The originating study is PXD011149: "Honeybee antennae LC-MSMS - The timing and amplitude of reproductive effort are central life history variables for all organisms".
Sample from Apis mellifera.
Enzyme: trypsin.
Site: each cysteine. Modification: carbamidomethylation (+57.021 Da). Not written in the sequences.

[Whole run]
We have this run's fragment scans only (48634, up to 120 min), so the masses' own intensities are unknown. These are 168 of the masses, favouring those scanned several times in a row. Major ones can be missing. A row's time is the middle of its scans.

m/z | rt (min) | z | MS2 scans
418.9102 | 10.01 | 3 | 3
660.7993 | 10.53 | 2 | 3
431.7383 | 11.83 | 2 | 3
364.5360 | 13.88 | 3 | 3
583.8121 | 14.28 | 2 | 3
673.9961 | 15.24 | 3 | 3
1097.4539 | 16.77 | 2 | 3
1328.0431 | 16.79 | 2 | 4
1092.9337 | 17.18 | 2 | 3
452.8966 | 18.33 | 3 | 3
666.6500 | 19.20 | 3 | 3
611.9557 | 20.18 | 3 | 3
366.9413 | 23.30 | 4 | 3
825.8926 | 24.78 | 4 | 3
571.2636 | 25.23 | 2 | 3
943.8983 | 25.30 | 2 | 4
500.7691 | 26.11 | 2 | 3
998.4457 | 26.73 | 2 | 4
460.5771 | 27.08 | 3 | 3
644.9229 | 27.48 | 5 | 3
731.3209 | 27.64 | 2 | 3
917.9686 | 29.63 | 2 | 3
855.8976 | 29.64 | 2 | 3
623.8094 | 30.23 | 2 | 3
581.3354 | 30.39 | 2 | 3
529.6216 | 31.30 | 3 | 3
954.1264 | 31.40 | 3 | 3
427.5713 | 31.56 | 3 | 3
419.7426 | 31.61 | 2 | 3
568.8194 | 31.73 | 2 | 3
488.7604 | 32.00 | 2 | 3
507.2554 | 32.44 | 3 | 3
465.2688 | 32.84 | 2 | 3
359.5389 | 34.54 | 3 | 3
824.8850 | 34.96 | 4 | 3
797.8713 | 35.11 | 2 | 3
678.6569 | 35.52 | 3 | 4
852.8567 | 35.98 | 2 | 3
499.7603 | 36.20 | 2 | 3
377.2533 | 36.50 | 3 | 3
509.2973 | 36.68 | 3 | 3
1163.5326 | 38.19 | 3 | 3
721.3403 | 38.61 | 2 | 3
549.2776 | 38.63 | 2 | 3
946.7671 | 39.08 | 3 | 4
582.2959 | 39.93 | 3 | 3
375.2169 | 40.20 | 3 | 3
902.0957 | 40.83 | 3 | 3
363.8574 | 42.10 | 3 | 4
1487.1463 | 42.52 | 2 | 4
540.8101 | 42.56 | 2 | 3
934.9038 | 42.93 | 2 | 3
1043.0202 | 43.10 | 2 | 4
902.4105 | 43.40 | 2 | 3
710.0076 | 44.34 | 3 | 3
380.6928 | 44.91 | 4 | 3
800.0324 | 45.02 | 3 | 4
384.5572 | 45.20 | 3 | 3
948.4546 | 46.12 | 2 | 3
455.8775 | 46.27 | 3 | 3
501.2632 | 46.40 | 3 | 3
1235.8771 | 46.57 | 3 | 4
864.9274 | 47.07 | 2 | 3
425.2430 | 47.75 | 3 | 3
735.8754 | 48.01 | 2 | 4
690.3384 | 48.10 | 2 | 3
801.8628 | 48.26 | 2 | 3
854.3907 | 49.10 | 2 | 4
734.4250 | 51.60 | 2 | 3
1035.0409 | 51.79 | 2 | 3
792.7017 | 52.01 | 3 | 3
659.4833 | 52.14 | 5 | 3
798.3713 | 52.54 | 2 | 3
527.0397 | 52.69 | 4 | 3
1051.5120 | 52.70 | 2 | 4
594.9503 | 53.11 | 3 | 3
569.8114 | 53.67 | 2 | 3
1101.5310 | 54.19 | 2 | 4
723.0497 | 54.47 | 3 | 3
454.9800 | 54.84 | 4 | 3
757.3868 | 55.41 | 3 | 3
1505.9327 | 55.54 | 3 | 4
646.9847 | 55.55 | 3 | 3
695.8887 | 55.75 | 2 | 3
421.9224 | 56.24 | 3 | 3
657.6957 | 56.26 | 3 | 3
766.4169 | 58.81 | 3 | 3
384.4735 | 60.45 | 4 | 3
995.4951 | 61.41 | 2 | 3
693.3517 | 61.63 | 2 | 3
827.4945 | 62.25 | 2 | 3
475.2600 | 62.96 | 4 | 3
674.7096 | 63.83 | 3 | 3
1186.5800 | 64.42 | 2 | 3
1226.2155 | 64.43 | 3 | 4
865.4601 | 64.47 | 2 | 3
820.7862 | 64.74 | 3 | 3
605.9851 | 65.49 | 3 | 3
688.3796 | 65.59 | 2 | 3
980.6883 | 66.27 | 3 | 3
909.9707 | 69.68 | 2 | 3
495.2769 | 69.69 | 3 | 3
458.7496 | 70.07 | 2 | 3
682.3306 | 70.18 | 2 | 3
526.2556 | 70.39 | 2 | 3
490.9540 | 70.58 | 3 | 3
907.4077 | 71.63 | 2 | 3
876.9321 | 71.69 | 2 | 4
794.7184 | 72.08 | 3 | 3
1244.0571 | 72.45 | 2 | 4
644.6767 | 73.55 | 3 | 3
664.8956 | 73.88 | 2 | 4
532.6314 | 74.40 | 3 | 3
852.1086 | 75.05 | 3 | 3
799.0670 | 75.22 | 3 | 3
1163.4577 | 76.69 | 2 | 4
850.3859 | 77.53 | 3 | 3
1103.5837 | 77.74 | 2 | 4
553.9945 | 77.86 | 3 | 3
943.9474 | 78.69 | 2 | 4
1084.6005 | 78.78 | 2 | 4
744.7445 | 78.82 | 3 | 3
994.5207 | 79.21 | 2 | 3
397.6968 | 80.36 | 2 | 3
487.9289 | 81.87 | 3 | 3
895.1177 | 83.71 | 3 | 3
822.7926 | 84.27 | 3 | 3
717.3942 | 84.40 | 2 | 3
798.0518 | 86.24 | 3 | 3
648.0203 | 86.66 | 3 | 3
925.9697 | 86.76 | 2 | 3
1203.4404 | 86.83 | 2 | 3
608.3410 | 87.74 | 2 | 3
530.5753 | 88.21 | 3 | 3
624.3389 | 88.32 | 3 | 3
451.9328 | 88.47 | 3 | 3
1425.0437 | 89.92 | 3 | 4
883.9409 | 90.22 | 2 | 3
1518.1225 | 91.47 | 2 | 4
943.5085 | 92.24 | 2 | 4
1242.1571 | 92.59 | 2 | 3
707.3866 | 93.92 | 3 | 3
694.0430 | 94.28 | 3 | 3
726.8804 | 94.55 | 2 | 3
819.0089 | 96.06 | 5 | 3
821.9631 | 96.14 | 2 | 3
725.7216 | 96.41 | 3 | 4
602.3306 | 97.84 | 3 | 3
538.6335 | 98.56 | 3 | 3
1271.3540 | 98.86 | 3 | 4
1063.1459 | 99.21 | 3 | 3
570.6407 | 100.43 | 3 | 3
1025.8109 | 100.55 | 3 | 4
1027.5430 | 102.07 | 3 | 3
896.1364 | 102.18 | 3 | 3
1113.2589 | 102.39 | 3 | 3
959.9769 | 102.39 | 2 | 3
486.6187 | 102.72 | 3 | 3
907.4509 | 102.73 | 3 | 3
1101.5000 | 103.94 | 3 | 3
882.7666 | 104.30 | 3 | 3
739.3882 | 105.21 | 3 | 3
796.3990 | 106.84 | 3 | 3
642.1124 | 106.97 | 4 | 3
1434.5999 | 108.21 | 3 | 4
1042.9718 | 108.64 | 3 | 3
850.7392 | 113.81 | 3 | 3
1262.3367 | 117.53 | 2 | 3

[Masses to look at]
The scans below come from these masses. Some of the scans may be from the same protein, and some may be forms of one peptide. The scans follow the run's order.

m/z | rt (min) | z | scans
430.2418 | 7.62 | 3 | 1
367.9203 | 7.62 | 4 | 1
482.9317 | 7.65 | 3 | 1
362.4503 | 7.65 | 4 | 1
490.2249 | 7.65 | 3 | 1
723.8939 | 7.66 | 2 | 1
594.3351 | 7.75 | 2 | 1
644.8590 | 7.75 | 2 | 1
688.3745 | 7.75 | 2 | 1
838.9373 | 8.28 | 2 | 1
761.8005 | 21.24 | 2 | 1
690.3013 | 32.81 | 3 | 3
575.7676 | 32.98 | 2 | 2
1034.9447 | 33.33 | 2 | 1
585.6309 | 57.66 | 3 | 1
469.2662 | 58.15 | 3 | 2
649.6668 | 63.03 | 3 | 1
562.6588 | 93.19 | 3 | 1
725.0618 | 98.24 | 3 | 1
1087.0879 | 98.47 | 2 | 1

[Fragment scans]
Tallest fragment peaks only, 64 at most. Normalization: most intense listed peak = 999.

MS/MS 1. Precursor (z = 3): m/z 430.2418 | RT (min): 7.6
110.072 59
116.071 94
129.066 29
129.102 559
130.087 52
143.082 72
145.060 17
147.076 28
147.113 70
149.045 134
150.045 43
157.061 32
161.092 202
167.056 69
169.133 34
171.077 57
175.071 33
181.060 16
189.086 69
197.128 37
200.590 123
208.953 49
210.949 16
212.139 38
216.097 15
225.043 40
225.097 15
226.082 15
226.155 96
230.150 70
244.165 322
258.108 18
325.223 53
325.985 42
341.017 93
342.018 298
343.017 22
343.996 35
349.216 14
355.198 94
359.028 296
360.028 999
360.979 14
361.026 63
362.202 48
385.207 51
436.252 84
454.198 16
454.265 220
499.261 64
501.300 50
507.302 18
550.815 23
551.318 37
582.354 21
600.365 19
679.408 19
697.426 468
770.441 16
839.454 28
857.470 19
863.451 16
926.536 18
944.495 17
Labelled peaks: 147.113 y1, 244.165 y2, 501.300 y4, 600.365 y5, 697.426 y6, 349.216 y6^2, 507.302 y9^2, 550.815 y10^2, 189.086 b2, 129.102 y1-H2O, 130.087 y1-NH3, 226.155 y2-H2O, 355.198 y3-H2O, 582.354 y5-H2O, 679.408 y6-H2O, 171.077 b2-H2O, 258.108 b3-H2O, 161.092 a2, 325.223 internal KPV, 454.265 internal PVKE, 551.318 internal PVKEP
Likeliest peptide: TSSSTKPVKEPK
Match probability: 0.99

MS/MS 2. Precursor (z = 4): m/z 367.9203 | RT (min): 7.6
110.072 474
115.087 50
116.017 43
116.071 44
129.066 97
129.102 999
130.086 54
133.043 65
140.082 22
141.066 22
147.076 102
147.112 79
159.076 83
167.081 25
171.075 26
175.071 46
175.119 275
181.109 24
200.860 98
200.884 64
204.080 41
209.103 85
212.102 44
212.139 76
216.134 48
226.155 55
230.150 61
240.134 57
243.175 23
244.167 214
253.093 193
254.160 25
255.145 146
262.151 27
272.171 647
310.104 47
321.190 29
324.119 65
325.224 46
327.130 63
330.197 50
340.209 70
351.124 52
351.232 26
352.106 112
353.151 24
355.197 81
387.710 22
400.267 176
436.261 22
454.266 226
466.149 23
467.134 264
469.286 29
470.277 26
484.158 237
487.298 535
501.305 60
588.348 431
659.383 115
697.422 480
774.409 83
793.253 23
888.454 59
Labelled peaks: 175.119 y1, 272.171 y2, 400.267 y3, 487.298 y4, 588.348 y5, 659.383 y6, 330.197 y6^2, 774.409 y7, 387.710 y7^2, 888.454 y8, 484.158 b4, 254.160 y2-H2O, 255.145 y2-NH3, 469.286 y4-H2O, 470.277 y4-NH3, 321.190 y6-H2O^2, 351.124 b3-H2O, 466.149 b4-H2O, 793.253 b7-NH3, 133.043 a1, 204.080 a2, 181.109 internal AH-CO, 209.103 internal AH, 212.102 internal PN, 216.134 internal SK, 226.155 internal KP, 253.093 internal HD, 327.130 internal DPN, 110.072 imm(H)
Likeliest peptide: CAHDPNDATSKPR
Match probability: 0.99

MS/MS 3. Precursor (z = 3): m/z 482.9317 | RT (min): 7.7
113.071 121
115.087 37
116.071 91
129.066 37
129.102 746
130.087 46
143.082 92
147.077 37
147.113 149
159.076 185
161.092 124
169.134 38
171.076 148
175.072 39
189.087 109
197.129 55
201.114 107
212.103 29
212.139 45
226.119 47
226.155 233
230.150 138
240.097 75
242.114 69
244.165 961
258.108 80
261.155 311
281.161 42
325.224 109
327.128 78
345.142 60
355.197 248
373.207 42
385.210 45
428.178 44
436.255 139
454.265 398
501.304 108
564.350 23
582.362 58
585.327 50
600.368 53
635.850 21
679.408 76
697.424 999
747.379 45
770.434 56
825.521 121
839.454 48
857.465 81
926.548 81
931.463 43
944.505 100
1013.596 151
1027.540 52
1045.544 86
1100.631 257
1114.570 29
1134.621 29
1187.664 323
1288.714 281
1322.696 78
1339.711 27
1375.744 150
Relative to scan 1, the neutral mass is about 158.07 Da heavier. The peaks in common include scan 1's y1, y2, y4, y5 and y6.
Labelled peaks: 147.113 y1, 244.165 y2, 373.207 y3, 501.304 y4, 600.368 y5, 697.424 y6, 825.521 y7, 1013.596 y9, 1100.631 y10, 1187.664 y11, 1288.714 y12, 1375.744 y13, 159.076 b2, 129.102 y1-H2O, 130.087 y1-NH3, 226.155 y2-H2O, 355.197 y3-H2O, 582.362 y5-H2O, 679.408 y6-H2O, 585.327 y11-H2O^2, 635.850 y12-H2O^2, 242.114 b3-H2O, 147.077 internal SS-CO, 161.092 internal ST-CO, 169.134 internal PV-CO, 171.076 internal ST-H2O, 175.072 internal SS, 189.087 internal ST, 197.129 internal PV, 212.139 internal TK-H2O, 230.150 internal TK, 325.224 internal KPV, 454.265 internal PVKE
Likeliest peptide: ASTSSSTKPVKEPK
Match probability: 0.99

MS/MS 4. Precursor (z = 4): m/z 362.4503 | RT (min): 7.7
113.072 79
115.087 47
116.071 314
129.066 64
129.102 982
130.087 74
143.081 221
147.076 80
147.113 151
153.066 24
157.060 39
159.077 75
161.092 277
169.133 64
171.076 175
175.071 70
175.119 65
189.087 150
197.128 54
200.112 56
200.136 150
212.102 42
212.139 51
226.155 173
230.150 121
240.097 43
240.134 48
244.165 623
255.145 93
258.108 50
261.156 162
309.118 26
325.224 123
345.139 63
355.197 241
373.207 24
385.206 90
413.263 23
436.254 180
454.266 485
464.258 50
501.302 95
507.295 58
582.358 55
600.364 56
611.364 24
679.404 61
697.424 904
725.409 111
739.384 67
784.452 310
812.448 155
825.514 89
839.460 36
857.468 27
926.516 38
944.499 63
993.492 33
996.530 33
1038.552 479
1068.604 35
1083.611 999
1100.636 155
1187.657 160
Same neutral mass as scan 3, at another charge and at about the same time. Recurring here: scan 3's y2, y3, y4, y5, y6, y7, y10 and y11.
Labelled peaks: 147.113 y1, 244.165 y2, 373.207 y3, 501.302 y4, 600.364 y5, 697.424 y6, 825.514 y7, 413.263 y7^2, 507.295 y9^2, 1100.636 y10, 1187.657 y11, 159.077 b2, 129.102 y1-H2O, 130.087 y1-NH3, 226.155 y2-H2O, 355.197 y3-H2O, 582.358 y5-H2O, 679.404 y6-H2O, 1083.611 y10-NH3, 325.224 internal KPV, 454.266 internal PVKE
Likeliest peptide: ASTSSSTKPVKEPK
Match probability: 0.99

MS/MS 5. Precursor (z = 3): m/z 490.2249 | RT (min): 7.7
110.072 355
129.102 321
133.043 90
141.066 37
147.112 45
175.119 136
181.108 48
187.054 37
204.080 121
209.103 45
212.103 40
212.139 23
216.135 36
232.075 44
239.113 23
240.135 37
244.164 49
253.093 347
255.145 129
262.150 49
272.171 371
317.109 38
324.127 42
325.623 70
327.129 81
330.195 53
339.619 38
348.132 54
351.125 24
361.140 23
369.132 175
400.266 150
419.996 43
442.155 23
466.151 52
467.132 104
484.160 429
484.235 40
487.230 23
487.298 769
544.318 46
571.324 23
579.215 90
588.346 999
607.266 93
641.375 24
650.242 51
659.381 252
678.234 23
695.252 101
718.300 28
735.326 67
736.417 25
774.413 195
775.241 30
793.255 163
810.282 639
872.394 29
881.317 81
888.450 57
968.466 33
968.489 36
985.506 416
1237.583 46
The same neutral mass as scan 2, at another charge and at about the same time. Recurring here: scan 2's y2, y3, y4, y5, y6, y6^2, y7 and y8.
Labelled peaks: 175.119 y1, 272.171 y2, 400.266 y3, 487.298 y4, 588.346 y5, 659.381 y6, 330.195 y6^2, 774.413 y7, 888.450 y8, 985.506 y9, 1237.583 y11, 232.075 b2, 369.132 b3, 484.160 b4, 695.252 b6, 348.132 b6^2, 810.282 b7, 881.317 b8, 255.145 y2-NH3, 571.324 y5-NH3, 641.375 y6-H2O, 351.125 b3-H2O, 466.151 b4-H2O, 678.234 b6-NH3, 339.619 b6-NH3^2, 793.255 b7-NH3, 133.043 a1, 204.080 a2, 181.108 internal AH-CO, 209.103 internal AH, 212.103 internal PN, 216.135 internal SK, 253.093 internal HD, 324.127 internal AHD, 327.129 internal DPN, 442.155 internal DPND, 110.072 imm(H)
Likeliest peptide: CAHDPNDATSKPR
Match probability: 0.99

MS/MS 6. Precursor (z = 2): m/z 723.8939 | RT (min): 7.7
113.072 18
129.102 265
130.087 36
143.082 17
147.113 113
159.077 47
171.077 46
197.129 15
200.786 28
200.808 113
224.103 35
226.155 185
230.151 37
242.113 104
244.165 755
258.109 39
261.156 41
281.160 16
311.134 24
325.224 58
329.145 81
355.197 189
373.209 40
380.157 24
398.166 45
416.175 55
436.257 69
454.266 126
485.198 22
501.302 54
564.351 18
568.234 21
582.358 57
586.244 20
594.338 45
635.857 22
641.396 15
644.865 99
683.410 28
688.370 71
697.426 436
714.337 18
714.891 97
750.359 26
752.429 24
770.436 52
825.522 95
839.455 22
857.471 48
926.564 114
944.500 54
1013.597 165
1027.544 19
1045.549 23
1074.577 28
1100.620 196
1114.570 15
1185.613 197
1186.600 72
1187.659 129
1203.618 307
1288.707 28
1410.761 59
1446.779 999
Same neutral mass as scan 3, in a different charge state and at about the same time. The peaks in common include that scan's y3, y4, y6, y7, y9, y10, y11 and y12.
Labelled peaks: 147.113 y1, 244.165 y2, 373.209 y3, 501.302 y4, 697.426 y6, 825.522 y7, 926.564 y8, 1013.597 y9, 1100.620 y10, 1187.659 y11, 594.338 y11^2, 1288.707 y12, 644.865 y12^2, 688.370 y13^2, 159.077 b2, 750.359 b8, 1074.577 b11, 1203.618 b12, 129.102 y1-H2O, 130.087 y1-NH3, 226.155 y2-H2O, 355.197 y3-H2O, 582.358 y5-H2O, 635.857 y12-H2O^2, 242.113 b3-H2O, 329.145 b4-H2O, 416.175 b5-H2O, 1185.613 b12-H2O, 1186.600 b12-NH3, 714.891 p-H2O^2, 1446.779 p, 197.129 internal PV, 230.151 internal TK, 325.224 internal KPV, 454.266 internal PVKE
Likeliest peptide: ASTSSSTKPVKEPK
Match probability: 0.99

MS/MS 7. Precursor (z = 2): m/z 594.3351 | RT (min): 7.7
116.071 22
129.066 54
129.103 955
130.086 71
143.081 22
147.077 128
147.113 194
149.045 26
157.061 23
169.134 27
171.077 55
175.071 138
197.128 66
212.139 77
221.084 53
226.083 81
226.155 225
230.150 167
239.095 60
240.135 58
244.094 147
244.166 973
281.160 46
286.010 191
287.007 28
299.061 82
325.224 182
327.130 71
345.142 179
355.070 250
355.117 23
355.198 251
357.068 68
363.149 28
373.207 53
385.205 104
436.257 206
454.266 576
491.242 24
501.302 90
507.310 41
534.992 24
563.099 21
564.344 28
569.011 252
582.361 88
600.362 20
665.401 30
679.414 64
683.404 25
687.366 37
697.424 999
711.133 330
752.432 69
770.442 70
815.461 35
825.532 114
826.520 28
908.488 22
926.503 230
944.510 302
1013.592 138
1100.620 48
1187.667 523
Against scan 1, this peptide measures about 101.05 Da lighter. Recurring here: that scan's y1, y2, y4, y5, y6 and y9^2.
Labelled peaks: 147.113 y1, 244.166 y2, 373.207 y3, 501.302 y4, 600.362 y5, 697.424 y6, 825.532 y7, 1013.592 y9, 507.310 y9^2, 1100.620 y10, 175.071 b2, 363.149 b4, 491.242 b5, 687.366 b7, 815.461 b8, 944.510 b9, 129.103 y1-H2O, 130.086 y1-NH3, 226.155 y2-H2O, 355.198 y3-H2O, 582.361 y5-H2O, 679.414 y6-H2O, 157.061 b2-H2O, 244.094 b3-H2O, 345.142 b4-H2O, 926.503 b9-H2O, 147.077 a2, 1187.667 p, 169.134 internal PV-CO, 197.128 internal PV, 212.139 internal TK-H2O, 230.150 internal TK, 325.224 internal KPV, 454.266 internal PVKE
Likeliest peptide: SSSTKPVKEPK
Match probability: 0.99

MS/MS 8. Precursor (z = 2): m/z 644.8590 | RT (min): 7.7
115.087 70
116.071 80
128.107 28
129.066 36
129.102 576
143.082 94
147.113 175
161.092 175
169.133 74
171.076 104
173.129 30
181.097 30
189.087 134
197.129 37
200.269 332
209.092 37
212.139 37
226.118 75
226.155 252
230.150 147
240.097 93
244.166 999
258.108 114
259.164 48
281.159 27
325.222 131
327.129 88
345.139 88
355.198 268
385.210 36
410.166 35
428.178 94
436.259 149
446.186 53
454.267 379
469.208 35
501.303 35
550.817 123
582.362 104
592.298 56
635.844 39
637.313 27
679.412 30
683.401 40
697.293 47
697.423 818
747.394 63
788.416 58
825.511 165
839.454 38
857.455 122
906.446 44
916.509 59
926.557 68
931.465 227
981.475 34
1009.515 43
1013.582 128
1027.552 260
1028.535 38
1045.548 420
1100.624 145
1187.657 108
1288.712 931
Same neutral mass as scan 1, at another charge and at about the same time. Shared peaks include that scan's b2, y1, y2, y4, y6 and y10^2.
Labelled peaks: 147.113 y1, 244.166 y2, 501.303 y4, 697.423 y6, 825.511 y7, 926.557 y8, 1013.582 y9, 1100.624 y10, 550.817 y10^2, 1187.657 y11, 189.087 b2, 592.298 b6, 788.416 b8, 916.509 b9, 1045.548 b10, 129.102 y1-H2O, 226.155 y2-H2O, 355.198 y3-H2O, 582.362 y5-H2O, 679.412 y6-H2O, 171.076 b2-H2O, 258.108 b3-H2O, 345.139 b4-H2O, 446.186 b5-H2O, 1027.552 b10-H2O, 1028.535 b10-NH3, 161.092 a2, 635.844 p-H2O^2, 1288.712 p, 169.133 internal PV-CO, 197.129 internal PV, 212.139 internal TK-H2O, 230.150 internal TK, 325.222 internal KPV, 454.267 internal PVKE
Likeliest peptide: TSSSTKPVKEPK
Match probability: 0.99

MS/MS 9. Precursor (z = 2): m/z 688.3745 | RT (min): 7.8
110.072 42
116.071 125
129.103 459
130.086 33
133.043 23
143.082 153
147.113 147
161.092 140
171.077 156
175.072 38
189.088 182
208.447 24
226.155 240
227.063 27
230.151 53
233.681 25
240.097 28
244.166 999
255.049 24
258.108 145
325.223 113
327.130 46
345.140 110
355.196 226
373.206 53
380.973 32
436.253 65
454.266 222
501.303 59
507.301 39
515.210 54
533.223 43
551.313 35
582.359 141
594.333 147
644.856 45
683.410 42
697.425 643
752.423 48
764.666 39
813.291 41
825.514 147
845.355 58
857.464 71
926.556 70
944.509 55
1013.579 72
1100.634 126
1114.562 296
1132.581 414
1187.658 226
Compared with scan 4, this peptide measures about 71.04 Da lighter. Shared peaks include that scan's y2, y3, y4, y6, y7, y9^2, y10 and y11.
Labelled peaks: 147.113 y1, 244.166 y2, 373.206 y3, 501.303 y4, 697.425 y6, 825.514 y7, 926.556 y8, 507.301 y9^2, 1100.634 y10, 1187.658 y11, 594.333 y11^2, 644.856 y12^2, 189.088 b2, 1132.581 b11, 129.103 y1-H2O, 130.086 y1-NH3, 226.155 y2-H2O, 355.196 y3-H2O, 582.359 y5-H2O, 171.077 b2-H2O, 258.108 b3-H2O, 345.140 b4-H2O, 533.223 b6-H2O, 1114.562 b11-H2O, 161.092 a2, 175.072 internal SS, 230.151 internal TK, 325.223 internal KPV, 454.266 internal PVKE, 551.313 internal PVKEP
Likeliest peptide: STSSSTKPVKEPK
Match probability: 0.99

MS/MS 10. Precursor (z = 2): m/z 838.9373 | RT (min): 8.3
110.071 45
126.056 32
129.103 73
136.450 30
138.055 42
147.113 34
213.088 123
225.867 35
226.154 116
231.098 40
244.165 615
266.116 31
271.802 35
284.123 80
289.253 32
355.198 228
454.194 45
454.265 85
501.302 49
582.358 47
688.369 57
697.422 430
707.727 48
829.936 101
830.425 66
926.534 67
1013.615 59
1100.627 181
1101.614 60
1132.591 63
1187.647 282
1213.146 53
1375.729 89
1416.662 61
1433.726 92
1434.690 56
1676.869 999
Compared with scan 3, this peptide measures about 230.09 Da heavier. Shared peaks include that scan's y1, y2, y4, y6, y9, y10, y11 and y13.
Labelled peaks: 147.113 y1, 244.165 y2, 501.302 y4, 697.422 y6, 1013.615 y9, 1100.627 y10, 1187.647 y11, 1375.729 y13, 688.369 y13^2, 231.098 b2, 1433.726 b14, 129.103 y1-H2O, 226.154 y2-H2O, 355.198 y3-H2O, 582.358 y5-H2O, 213.088 b2-H2O, 284.123 b3-H2O, 1416.662 b14-NH3, 829.936 p-H2O^2, 830.425 p-NH3^2, 1676.869 p, 454.265 internal PVKE
Likeliest peptide: ETASTSSSTKPVKEPK
Match probability: 0.99

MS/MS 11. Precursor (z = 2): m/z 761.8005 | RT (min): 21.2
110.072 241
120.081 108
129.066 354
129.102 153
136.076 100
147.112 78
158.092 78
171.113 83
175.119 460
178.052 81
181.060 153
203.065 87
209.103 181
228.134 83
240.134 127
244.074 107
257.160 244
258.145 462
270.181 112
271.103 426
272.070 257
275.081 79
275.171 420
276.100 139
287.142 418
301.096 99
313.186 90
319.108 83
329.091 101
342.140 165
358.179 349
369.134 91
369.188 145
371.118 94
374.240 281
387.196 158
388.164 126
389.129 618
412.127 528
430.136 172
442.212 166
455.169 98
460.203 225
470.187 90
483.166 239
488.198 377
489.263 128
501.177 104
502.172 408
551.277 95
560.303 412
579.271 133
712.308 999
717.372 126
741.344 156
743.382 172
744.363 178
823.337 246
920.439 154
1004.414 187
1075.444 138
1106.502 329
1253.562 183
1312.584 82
Labelled peaks: 271.103 y2, 342.140 y3, 502.172 y4, 712.308 y6, 1004.414 y8, 1075.444 y9, 823.337 y7-H2O, 272.070 b2-H2O, 329.091 b3-H2O, 430.136 b4-H2O, 501.177 b5-H2O, 319.108 a3, 369.134 internal CAH, 442.212 internal PICA, 579.271 internal PICAH, 110.072 imm(H), 136.076 imm(Y)
Likeliest peptide: ECGTAYEPICAHD
Match probability: 0.99

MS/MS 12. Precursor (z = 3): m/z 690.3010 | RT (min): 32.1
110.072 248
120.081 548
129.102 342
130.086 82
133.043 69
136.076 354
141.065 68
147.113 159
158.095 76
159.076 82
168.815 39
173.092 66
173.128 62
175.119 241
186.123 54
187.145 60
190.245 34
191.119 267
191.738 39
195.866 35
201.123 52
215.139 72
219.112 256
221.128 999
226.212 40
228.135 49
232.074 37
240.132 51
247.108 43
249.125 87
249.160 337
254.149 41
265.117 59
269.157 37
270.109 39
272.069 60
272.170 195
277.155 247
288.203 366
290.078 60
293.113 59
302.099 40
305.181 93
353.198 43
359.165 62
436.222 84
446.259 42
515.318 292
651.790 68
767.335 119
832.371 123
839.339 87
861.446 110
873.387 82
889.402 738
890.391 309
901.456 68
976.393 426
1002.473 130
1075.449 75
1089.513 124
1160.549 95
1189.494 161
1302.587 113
Labelled peaks: 147.113 y1, 305.181 y3, 436.222 y4, 839.339 y7, 976.393 y8, 1075.449 y9, 1189.494 y10, 1302.587 y11, 651.790 y11^2, 767.335 y13^2, 249.125 b2, 129.102 y1-H2O, 130.086 y1-NH3, 873.387 y15-H2O^2, 221.128 a2, 110.072 imm(H), 120.081 imm(F), 133.043 imm(C(cam))
Likeliest peptide: TFGTECALNVHNCEMGTK
Match probability: 0.99

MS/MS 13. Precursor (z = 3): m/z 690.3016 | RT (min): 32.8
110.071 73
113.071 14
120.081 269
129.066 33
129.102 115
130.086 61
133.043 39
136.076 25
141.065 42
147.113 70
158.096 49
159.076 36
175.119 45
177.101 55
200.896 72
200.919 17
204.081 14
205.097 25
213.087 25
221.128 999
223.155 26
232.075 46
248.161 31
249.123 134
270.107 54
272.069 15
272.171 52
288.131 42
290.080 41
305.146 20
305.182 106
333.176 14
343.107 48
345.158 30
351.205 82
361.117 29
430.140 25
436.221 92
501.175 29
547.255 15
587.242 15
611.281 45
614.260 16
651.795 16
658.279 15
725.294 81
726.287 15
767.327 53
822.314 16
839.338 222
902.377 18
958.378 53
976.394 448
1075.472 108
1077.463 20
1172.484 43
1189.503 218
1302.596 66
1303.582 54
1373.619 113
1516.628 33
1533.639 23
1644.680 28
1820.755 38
Same precursor as scan 12. The peaks in common include that scan's y4, y7, y8, y9, y10, y11, y11^2 and y13^2.
Labelled peaks: 147.113 y1, 248.161 y2, 305.182 y3, 436.221 y4, 725.294 y6, 839.338 y7, 976.394 y8, 1075.472 y9, 1189.503 y10, 1302.596 y11, 651.795 y11^2, 1373.619 y12, 1533.639 y13, 767.327 y13^2, 1820.755 y16, 249.123 b2, 129.102 y1-H2O, 130.086 y1-NH3, 547.255 y5-H2O, 822.314 y7-NH3, 958.378 y8-H2O, 1172.484 y10-NH3, 1516.628 y13-NH3, 1644.680 y14-H2O, 288.131 b3-H2O, 902.377 b16-H2O^2, 221.128 a2, 141.065 internal GT-H2O, 159.076 internal GT, 177.101 internal FG-CO, 204.081 internal CA-CO, 205.097 internal FG, 232.075 internal CA, 272.069 internal EC-H2O, 290.080 internal EC, 343.107 internal ECA-H2O, 345.158 internal CAL, 361.117 internal ECA, 110.071 imm(H), 120.081 imm(F), 133.043 imm(C(cam))
Likeliest peptide: TFGTECALNVHNCEMGTK
Match probability: 0.99

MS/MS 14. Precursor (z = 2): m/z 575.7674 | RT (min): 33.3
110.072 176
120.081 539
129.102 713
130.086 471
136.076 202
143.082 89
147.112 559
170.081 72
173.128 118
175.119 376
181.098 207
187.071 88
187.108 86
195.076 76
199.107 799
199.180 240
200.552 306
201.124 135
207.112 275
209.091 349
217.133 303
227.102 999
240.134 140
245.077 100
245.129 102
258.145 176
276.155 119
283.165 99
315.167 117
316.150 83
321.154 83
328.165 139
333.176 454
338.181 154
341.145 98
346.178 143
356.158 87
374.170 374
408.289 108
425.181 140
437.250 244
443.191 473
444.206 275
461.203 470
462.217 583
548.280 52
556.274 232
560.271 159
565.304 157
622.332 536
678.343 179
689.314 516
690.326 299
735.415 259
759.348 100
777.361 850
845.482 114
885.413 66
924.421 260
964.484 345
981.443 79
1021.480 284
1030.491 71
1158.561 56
Labelled peaks: none
Likeliest peptide: none found

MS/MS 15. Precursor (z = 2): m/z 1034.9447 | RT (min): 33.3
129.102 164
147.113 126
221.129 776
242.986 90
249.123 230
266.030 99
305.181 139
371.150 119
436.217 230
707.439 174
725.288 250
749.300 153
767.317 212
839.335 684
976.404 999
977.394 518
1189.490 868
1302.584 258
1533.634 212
The same neutral mass as scan 12, at another charge. The peaks in common include scan 12's b2, y1, y3, y4, y7, y8, y10 and y11.
Labelled peaks: 147.113 y1, 305.181 y3, 436.217 y4, 725.288 y6, 839.335 y7, 976.404 y8, 1189.490 y10, 1302.584 y11, 1533.634 y13, 249.123 b2, 767.317 b7, 129.102 y1-H2O, 749.300 b7-H2O, 977.394 b9-NH3, 221.129 a2
Likeliest peptide: TFGTECALNVHNCEMGTK
Match probability: 0.99

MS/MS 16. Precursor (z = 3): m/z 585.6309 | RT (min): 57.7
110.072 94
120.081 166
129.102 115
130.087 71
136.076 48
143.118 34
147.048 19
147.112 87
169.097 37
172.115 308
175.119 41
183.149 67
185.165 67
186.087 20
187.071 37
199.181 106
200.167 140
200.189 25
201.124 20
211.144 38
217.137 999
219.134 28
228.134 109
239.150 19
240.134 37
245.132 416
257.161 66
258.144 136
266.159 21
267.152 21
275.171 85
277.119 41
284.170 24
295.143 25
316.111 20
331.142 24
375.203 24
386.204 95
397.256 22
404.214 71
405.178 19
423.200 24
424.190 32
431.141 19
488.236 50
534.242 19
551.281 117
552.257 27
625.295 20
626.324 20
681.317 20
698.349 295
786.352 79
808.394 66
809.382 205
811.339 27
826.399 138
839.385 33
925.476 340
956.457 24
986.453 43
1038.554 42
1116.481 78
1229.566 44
Labelled peaks: 147.112 y1, 284.170 y2, 397.256 y3, 626.324 y6, 786.352 y7, 956.457 y9, 1116.481 y10, 1229.566 y11, 245.132 b2, 129.102 y1-H2O, 130.087 y1-NH3, 266.159 y2-H2O, 217.137 a2, 331.142 internal LCG, 423.200 internal GDIH, 110.072 imm(H)
Likeliest peptide: MIAPILCGICGGDIHK
Match probability: 0.99

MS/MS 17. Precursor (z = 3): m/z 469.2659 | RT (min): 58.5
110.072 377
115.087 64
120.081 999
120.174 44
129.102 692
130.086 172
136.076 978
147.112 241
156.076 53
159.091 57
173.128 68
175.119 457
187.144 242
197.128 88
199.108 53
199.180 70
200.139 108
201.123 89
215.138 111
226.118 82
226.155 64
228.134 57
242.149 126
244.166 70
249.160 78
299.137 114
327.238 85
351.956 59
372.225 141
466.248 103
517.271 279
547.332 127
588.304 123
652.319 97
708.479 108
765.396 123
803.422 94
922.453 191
Labelled peaks: none
Likeliest peptide: unassigned

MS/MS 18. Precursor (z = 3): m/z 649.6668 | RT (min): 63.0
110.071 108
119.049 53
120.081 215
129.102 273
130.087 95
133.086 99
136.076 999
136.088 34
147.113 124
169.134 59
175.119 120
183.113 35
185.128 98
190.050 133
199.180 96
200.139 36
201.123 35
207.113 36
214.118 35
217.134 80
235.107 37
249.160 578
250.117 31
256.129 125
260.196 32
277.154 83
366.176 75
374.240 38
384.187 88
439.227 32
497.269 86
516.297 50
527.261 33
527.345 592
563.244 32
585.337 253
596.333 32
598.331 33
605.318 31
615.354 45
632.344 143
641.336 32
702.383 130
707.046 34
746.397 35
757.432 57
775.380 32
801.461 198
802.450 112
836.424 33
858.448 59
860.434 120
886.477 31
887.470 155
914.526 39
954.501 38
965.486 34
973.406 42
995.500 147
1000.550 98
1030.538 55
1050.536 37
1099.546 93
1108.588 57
Labelled peaks: 147.113 y1, 260.196 y2, 374.240 y3, 585.337 y5, 858.448 y7, 995.500 y8, 1108.588 y9, 277.154 b2, 129.102 y1-H2O, 130.087 y1-NH3, 249.160 a2, 439.227 internal LPNN, 110.071 imm(H), 136.076 imm(Y)
Likeliest peptide: YIYADNVLHCLPNNLK
Match probability: 0.99

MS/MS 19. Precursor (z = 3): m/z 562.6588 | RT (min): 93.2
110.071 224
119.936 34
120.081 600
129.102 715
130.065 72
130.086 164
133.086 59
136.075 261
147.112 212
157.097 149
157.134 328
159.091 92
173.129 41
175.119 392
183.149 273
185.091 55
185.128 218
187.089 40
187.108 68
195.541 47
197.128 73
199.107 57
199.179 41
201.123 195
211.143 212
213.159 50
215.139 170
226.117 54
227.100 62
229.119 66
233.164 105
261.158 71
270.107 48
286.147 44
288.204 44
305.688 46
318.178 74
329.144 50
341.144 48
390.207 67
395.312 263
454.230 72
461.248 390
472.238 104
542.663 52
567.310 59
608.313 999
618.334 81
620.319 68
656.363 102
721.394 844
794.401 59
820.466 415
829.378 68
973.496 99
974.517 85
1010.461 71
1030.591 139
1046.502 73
Labelled peaks: 175.119 y1, 390.207 y3, 461.248 y4, 608.313 y5, 721.394 y6, 820.466 y7, 1030.591 y9, 185.128 b2, 472.238 b5, 656.363 b7, 454.230 b5-H2O, 567.310 b6-H2O, 157.134 a2, 183.149 internal PI-CO, 211.143 internal PI, 213.159 internal IV, 233.164 internal IF-CO, 261.158 internal IF, 120.081 imm(F)
Likeliest peptide: ALESAIAPIVIFATNR
Match probability: 0.99

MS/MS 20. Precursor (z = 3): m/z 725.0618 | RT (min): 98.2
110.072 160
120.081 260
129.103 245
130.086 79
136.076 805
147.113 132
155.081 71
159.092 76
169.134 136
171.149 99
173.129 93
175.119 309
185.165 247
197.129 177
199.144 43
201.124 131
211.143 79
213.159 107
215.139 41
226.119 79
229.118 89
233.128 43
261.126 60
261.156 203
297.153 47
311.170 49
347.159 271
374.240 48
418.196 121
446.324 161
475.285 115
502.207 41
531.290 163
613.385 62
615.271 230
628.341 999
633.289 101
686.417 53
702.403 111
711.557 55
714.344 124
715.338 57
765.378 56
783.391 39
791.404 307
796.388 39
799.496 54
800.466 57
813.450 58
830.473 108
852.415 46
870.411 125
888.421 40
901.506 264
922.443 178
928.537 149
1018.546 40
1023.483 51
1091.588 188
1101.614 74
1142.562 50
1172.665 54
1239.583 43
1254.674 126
Labelled peaks: 147.113 y1, 261.156 y2, 374.240 y3, 475.285 y4, 702.403 y6, 830.473 y7, 901.506 y8, 1101.614 y10, 1172.665 y11, 213.159 b2, 888.421 b9, 129.103 y1-H2O, 130.086 y1-NH3, 813.450 y7-NH3, 783.391 b8-H2O, 870.411 b9-H2O, 1254.674 b13-H2O, 185.165 a2
Likeliest peptide: VLTGDLDSSLASLAQNLTINK
Match probability: 0.99

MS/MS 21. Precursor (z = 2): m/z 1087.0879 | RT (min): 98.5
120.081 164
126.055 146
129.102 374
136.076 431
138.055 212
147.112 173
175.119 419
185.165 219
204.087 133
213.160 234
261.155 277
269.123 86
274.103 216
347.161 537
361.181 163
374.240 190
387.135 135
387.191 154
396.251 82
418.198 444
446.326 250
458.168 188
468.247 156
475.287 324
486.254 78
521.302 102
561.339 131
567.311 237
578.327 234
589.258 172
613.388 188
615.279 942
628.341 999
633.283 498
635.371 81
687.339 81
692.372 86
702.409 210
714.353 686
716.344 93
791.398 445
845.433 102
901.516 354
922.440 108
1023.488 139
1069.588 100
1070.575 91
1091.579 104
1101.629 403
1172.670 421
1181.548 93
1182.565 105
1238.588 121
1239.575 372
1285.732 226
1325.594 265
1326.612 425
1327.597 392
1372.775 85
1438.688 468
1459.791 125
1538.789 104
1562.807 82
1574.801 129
Same neutral mass as scan 20, in a different charge state and at about the same time. Shared peaks include that scan's y1, y2, y3, y4, y6, y8, y10 and y11.
Labelled peaks: 147.112 y1, 261.155 y2, 374.240 y3, 475.287 y4, 702.409 y6, 901.516 y8, 1101.629 y10, 1172.670 y11, 1285.732 y12, 1372.775 y13, 1459.791 y14, 213.160 b2, 486.254 b5, 714.353 b7, 129.102 y1-H2O, 578.327 y11-NH3^2, 468.247 b5-H2O, 185.165 a2, 274.103 internal TGD
Likeliest peptide: VLTGDLDSSLASLAQNLTINK
Match probability: 0.99

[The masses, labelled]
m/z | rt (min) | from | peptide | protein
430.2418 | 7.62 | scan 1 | TSSSTKPVKEPK | Uncharacterized protein LOC102656354 (A0A7M7IJL8)
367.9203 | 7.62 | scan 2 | CAHDPNDATSKPR | Uncharacterized protein LOC102656354 (A0A7M7IJL8)
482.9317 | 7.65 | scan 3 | ASTSSSTKPVKEPK | Uncharacterized protein LOC102656354 (A0A7M7IJL8)
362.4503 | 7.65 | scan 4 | ASTSSSTKPVKEPK | Uncharacterized protein LOC102656354 (A0A7M7IJL8)
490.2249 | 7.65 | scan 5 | CAHDPNDATSKPR | Uncharacterized protein LOC102656354 (A0A7M7IJL8)
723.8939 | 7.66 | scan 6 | ASTSSSTKPVKEPK | Uncharacterized protein LOC102656354 (A0A7M7IJL8)
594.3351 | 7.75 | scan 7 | SSSTKPVKEPK | Uncharacterized protein LOC102656354 (A0A7M7IJL8)
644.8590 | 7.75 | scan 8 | TSSSTKPVKEPK | Uncharacterized protein LOC102656354 (A0A7M7IJL8)
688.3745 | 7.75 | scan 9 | STSSSTKPVKEPK | Uncharacterized protein LOC102656354 (A0A7M7IJL8)
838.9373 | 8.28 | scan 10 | ETASTSSSTKPVKEPK | Uncharacterized protein LOC102656354 (A0A7M7IJL8)
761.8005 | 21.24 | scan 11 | ECGTAYEPICAHD | Uncharacterized protein LOC102656354 (A0A7M7IJL8)
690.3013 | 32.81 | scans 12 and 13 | TFGTECALNVHNCEMGTK | Uncharacterized protein LOC102656354 (A0A7M7IJL8)
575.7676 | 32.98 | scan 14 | unlabelled | -
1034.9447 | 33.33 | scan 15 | TFGTECALNVHNCEMGTK | Uncharacterized protein LOC102656354 (A0A7M7IJL8)
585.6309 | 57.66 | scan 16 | MIAPILCGICGGDIHK | Protoporphyrinogen oxidase (A0A7M7GAI2)
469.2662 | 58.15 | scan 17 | unlabelled | -
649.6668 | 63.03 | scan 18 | YIYADNVLHCLPNNLK | Protoporphyrinogen oxidase (A0A7M7GAI2)
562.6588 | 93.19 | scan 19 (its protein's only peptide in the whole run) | ALESAIAPIVIFATNR | RuvB-like helicase (A0A7M7R5E0) (rests on one peptide)
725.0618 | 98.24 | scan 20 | VLTGDLDSSLASLAQNLTINK | Phosphatidylinositol-binding clathrin assembly protein unc-11 isoform X1 (A0A7M7GQW6)
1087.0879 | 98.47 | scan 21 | VLTGDLDSSLASLAQNLTINK | Phosphatidylinositol-binding clathrin assembly protein unc-11 isoform X1 (A0A7M7GQW6)

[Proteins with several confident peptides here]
- Scans 1, 2, 3, 4, 5, 6, 7, 8, 9, 10, 11, 12, 13 and 15: 8 peptides of Uncharacterized protein LOC102656354 (LOC102656354, A0A7M7IJL8). These scans cover residues 19-34 and 62-101 of its 119 residues.
- Scans 16 and 18: 2 peptides of Protoporphyrinogen oxidase (LOC552482, A0A7M7GAI2). These scans cover residues 92-107 and 156-171 of its 483 residues.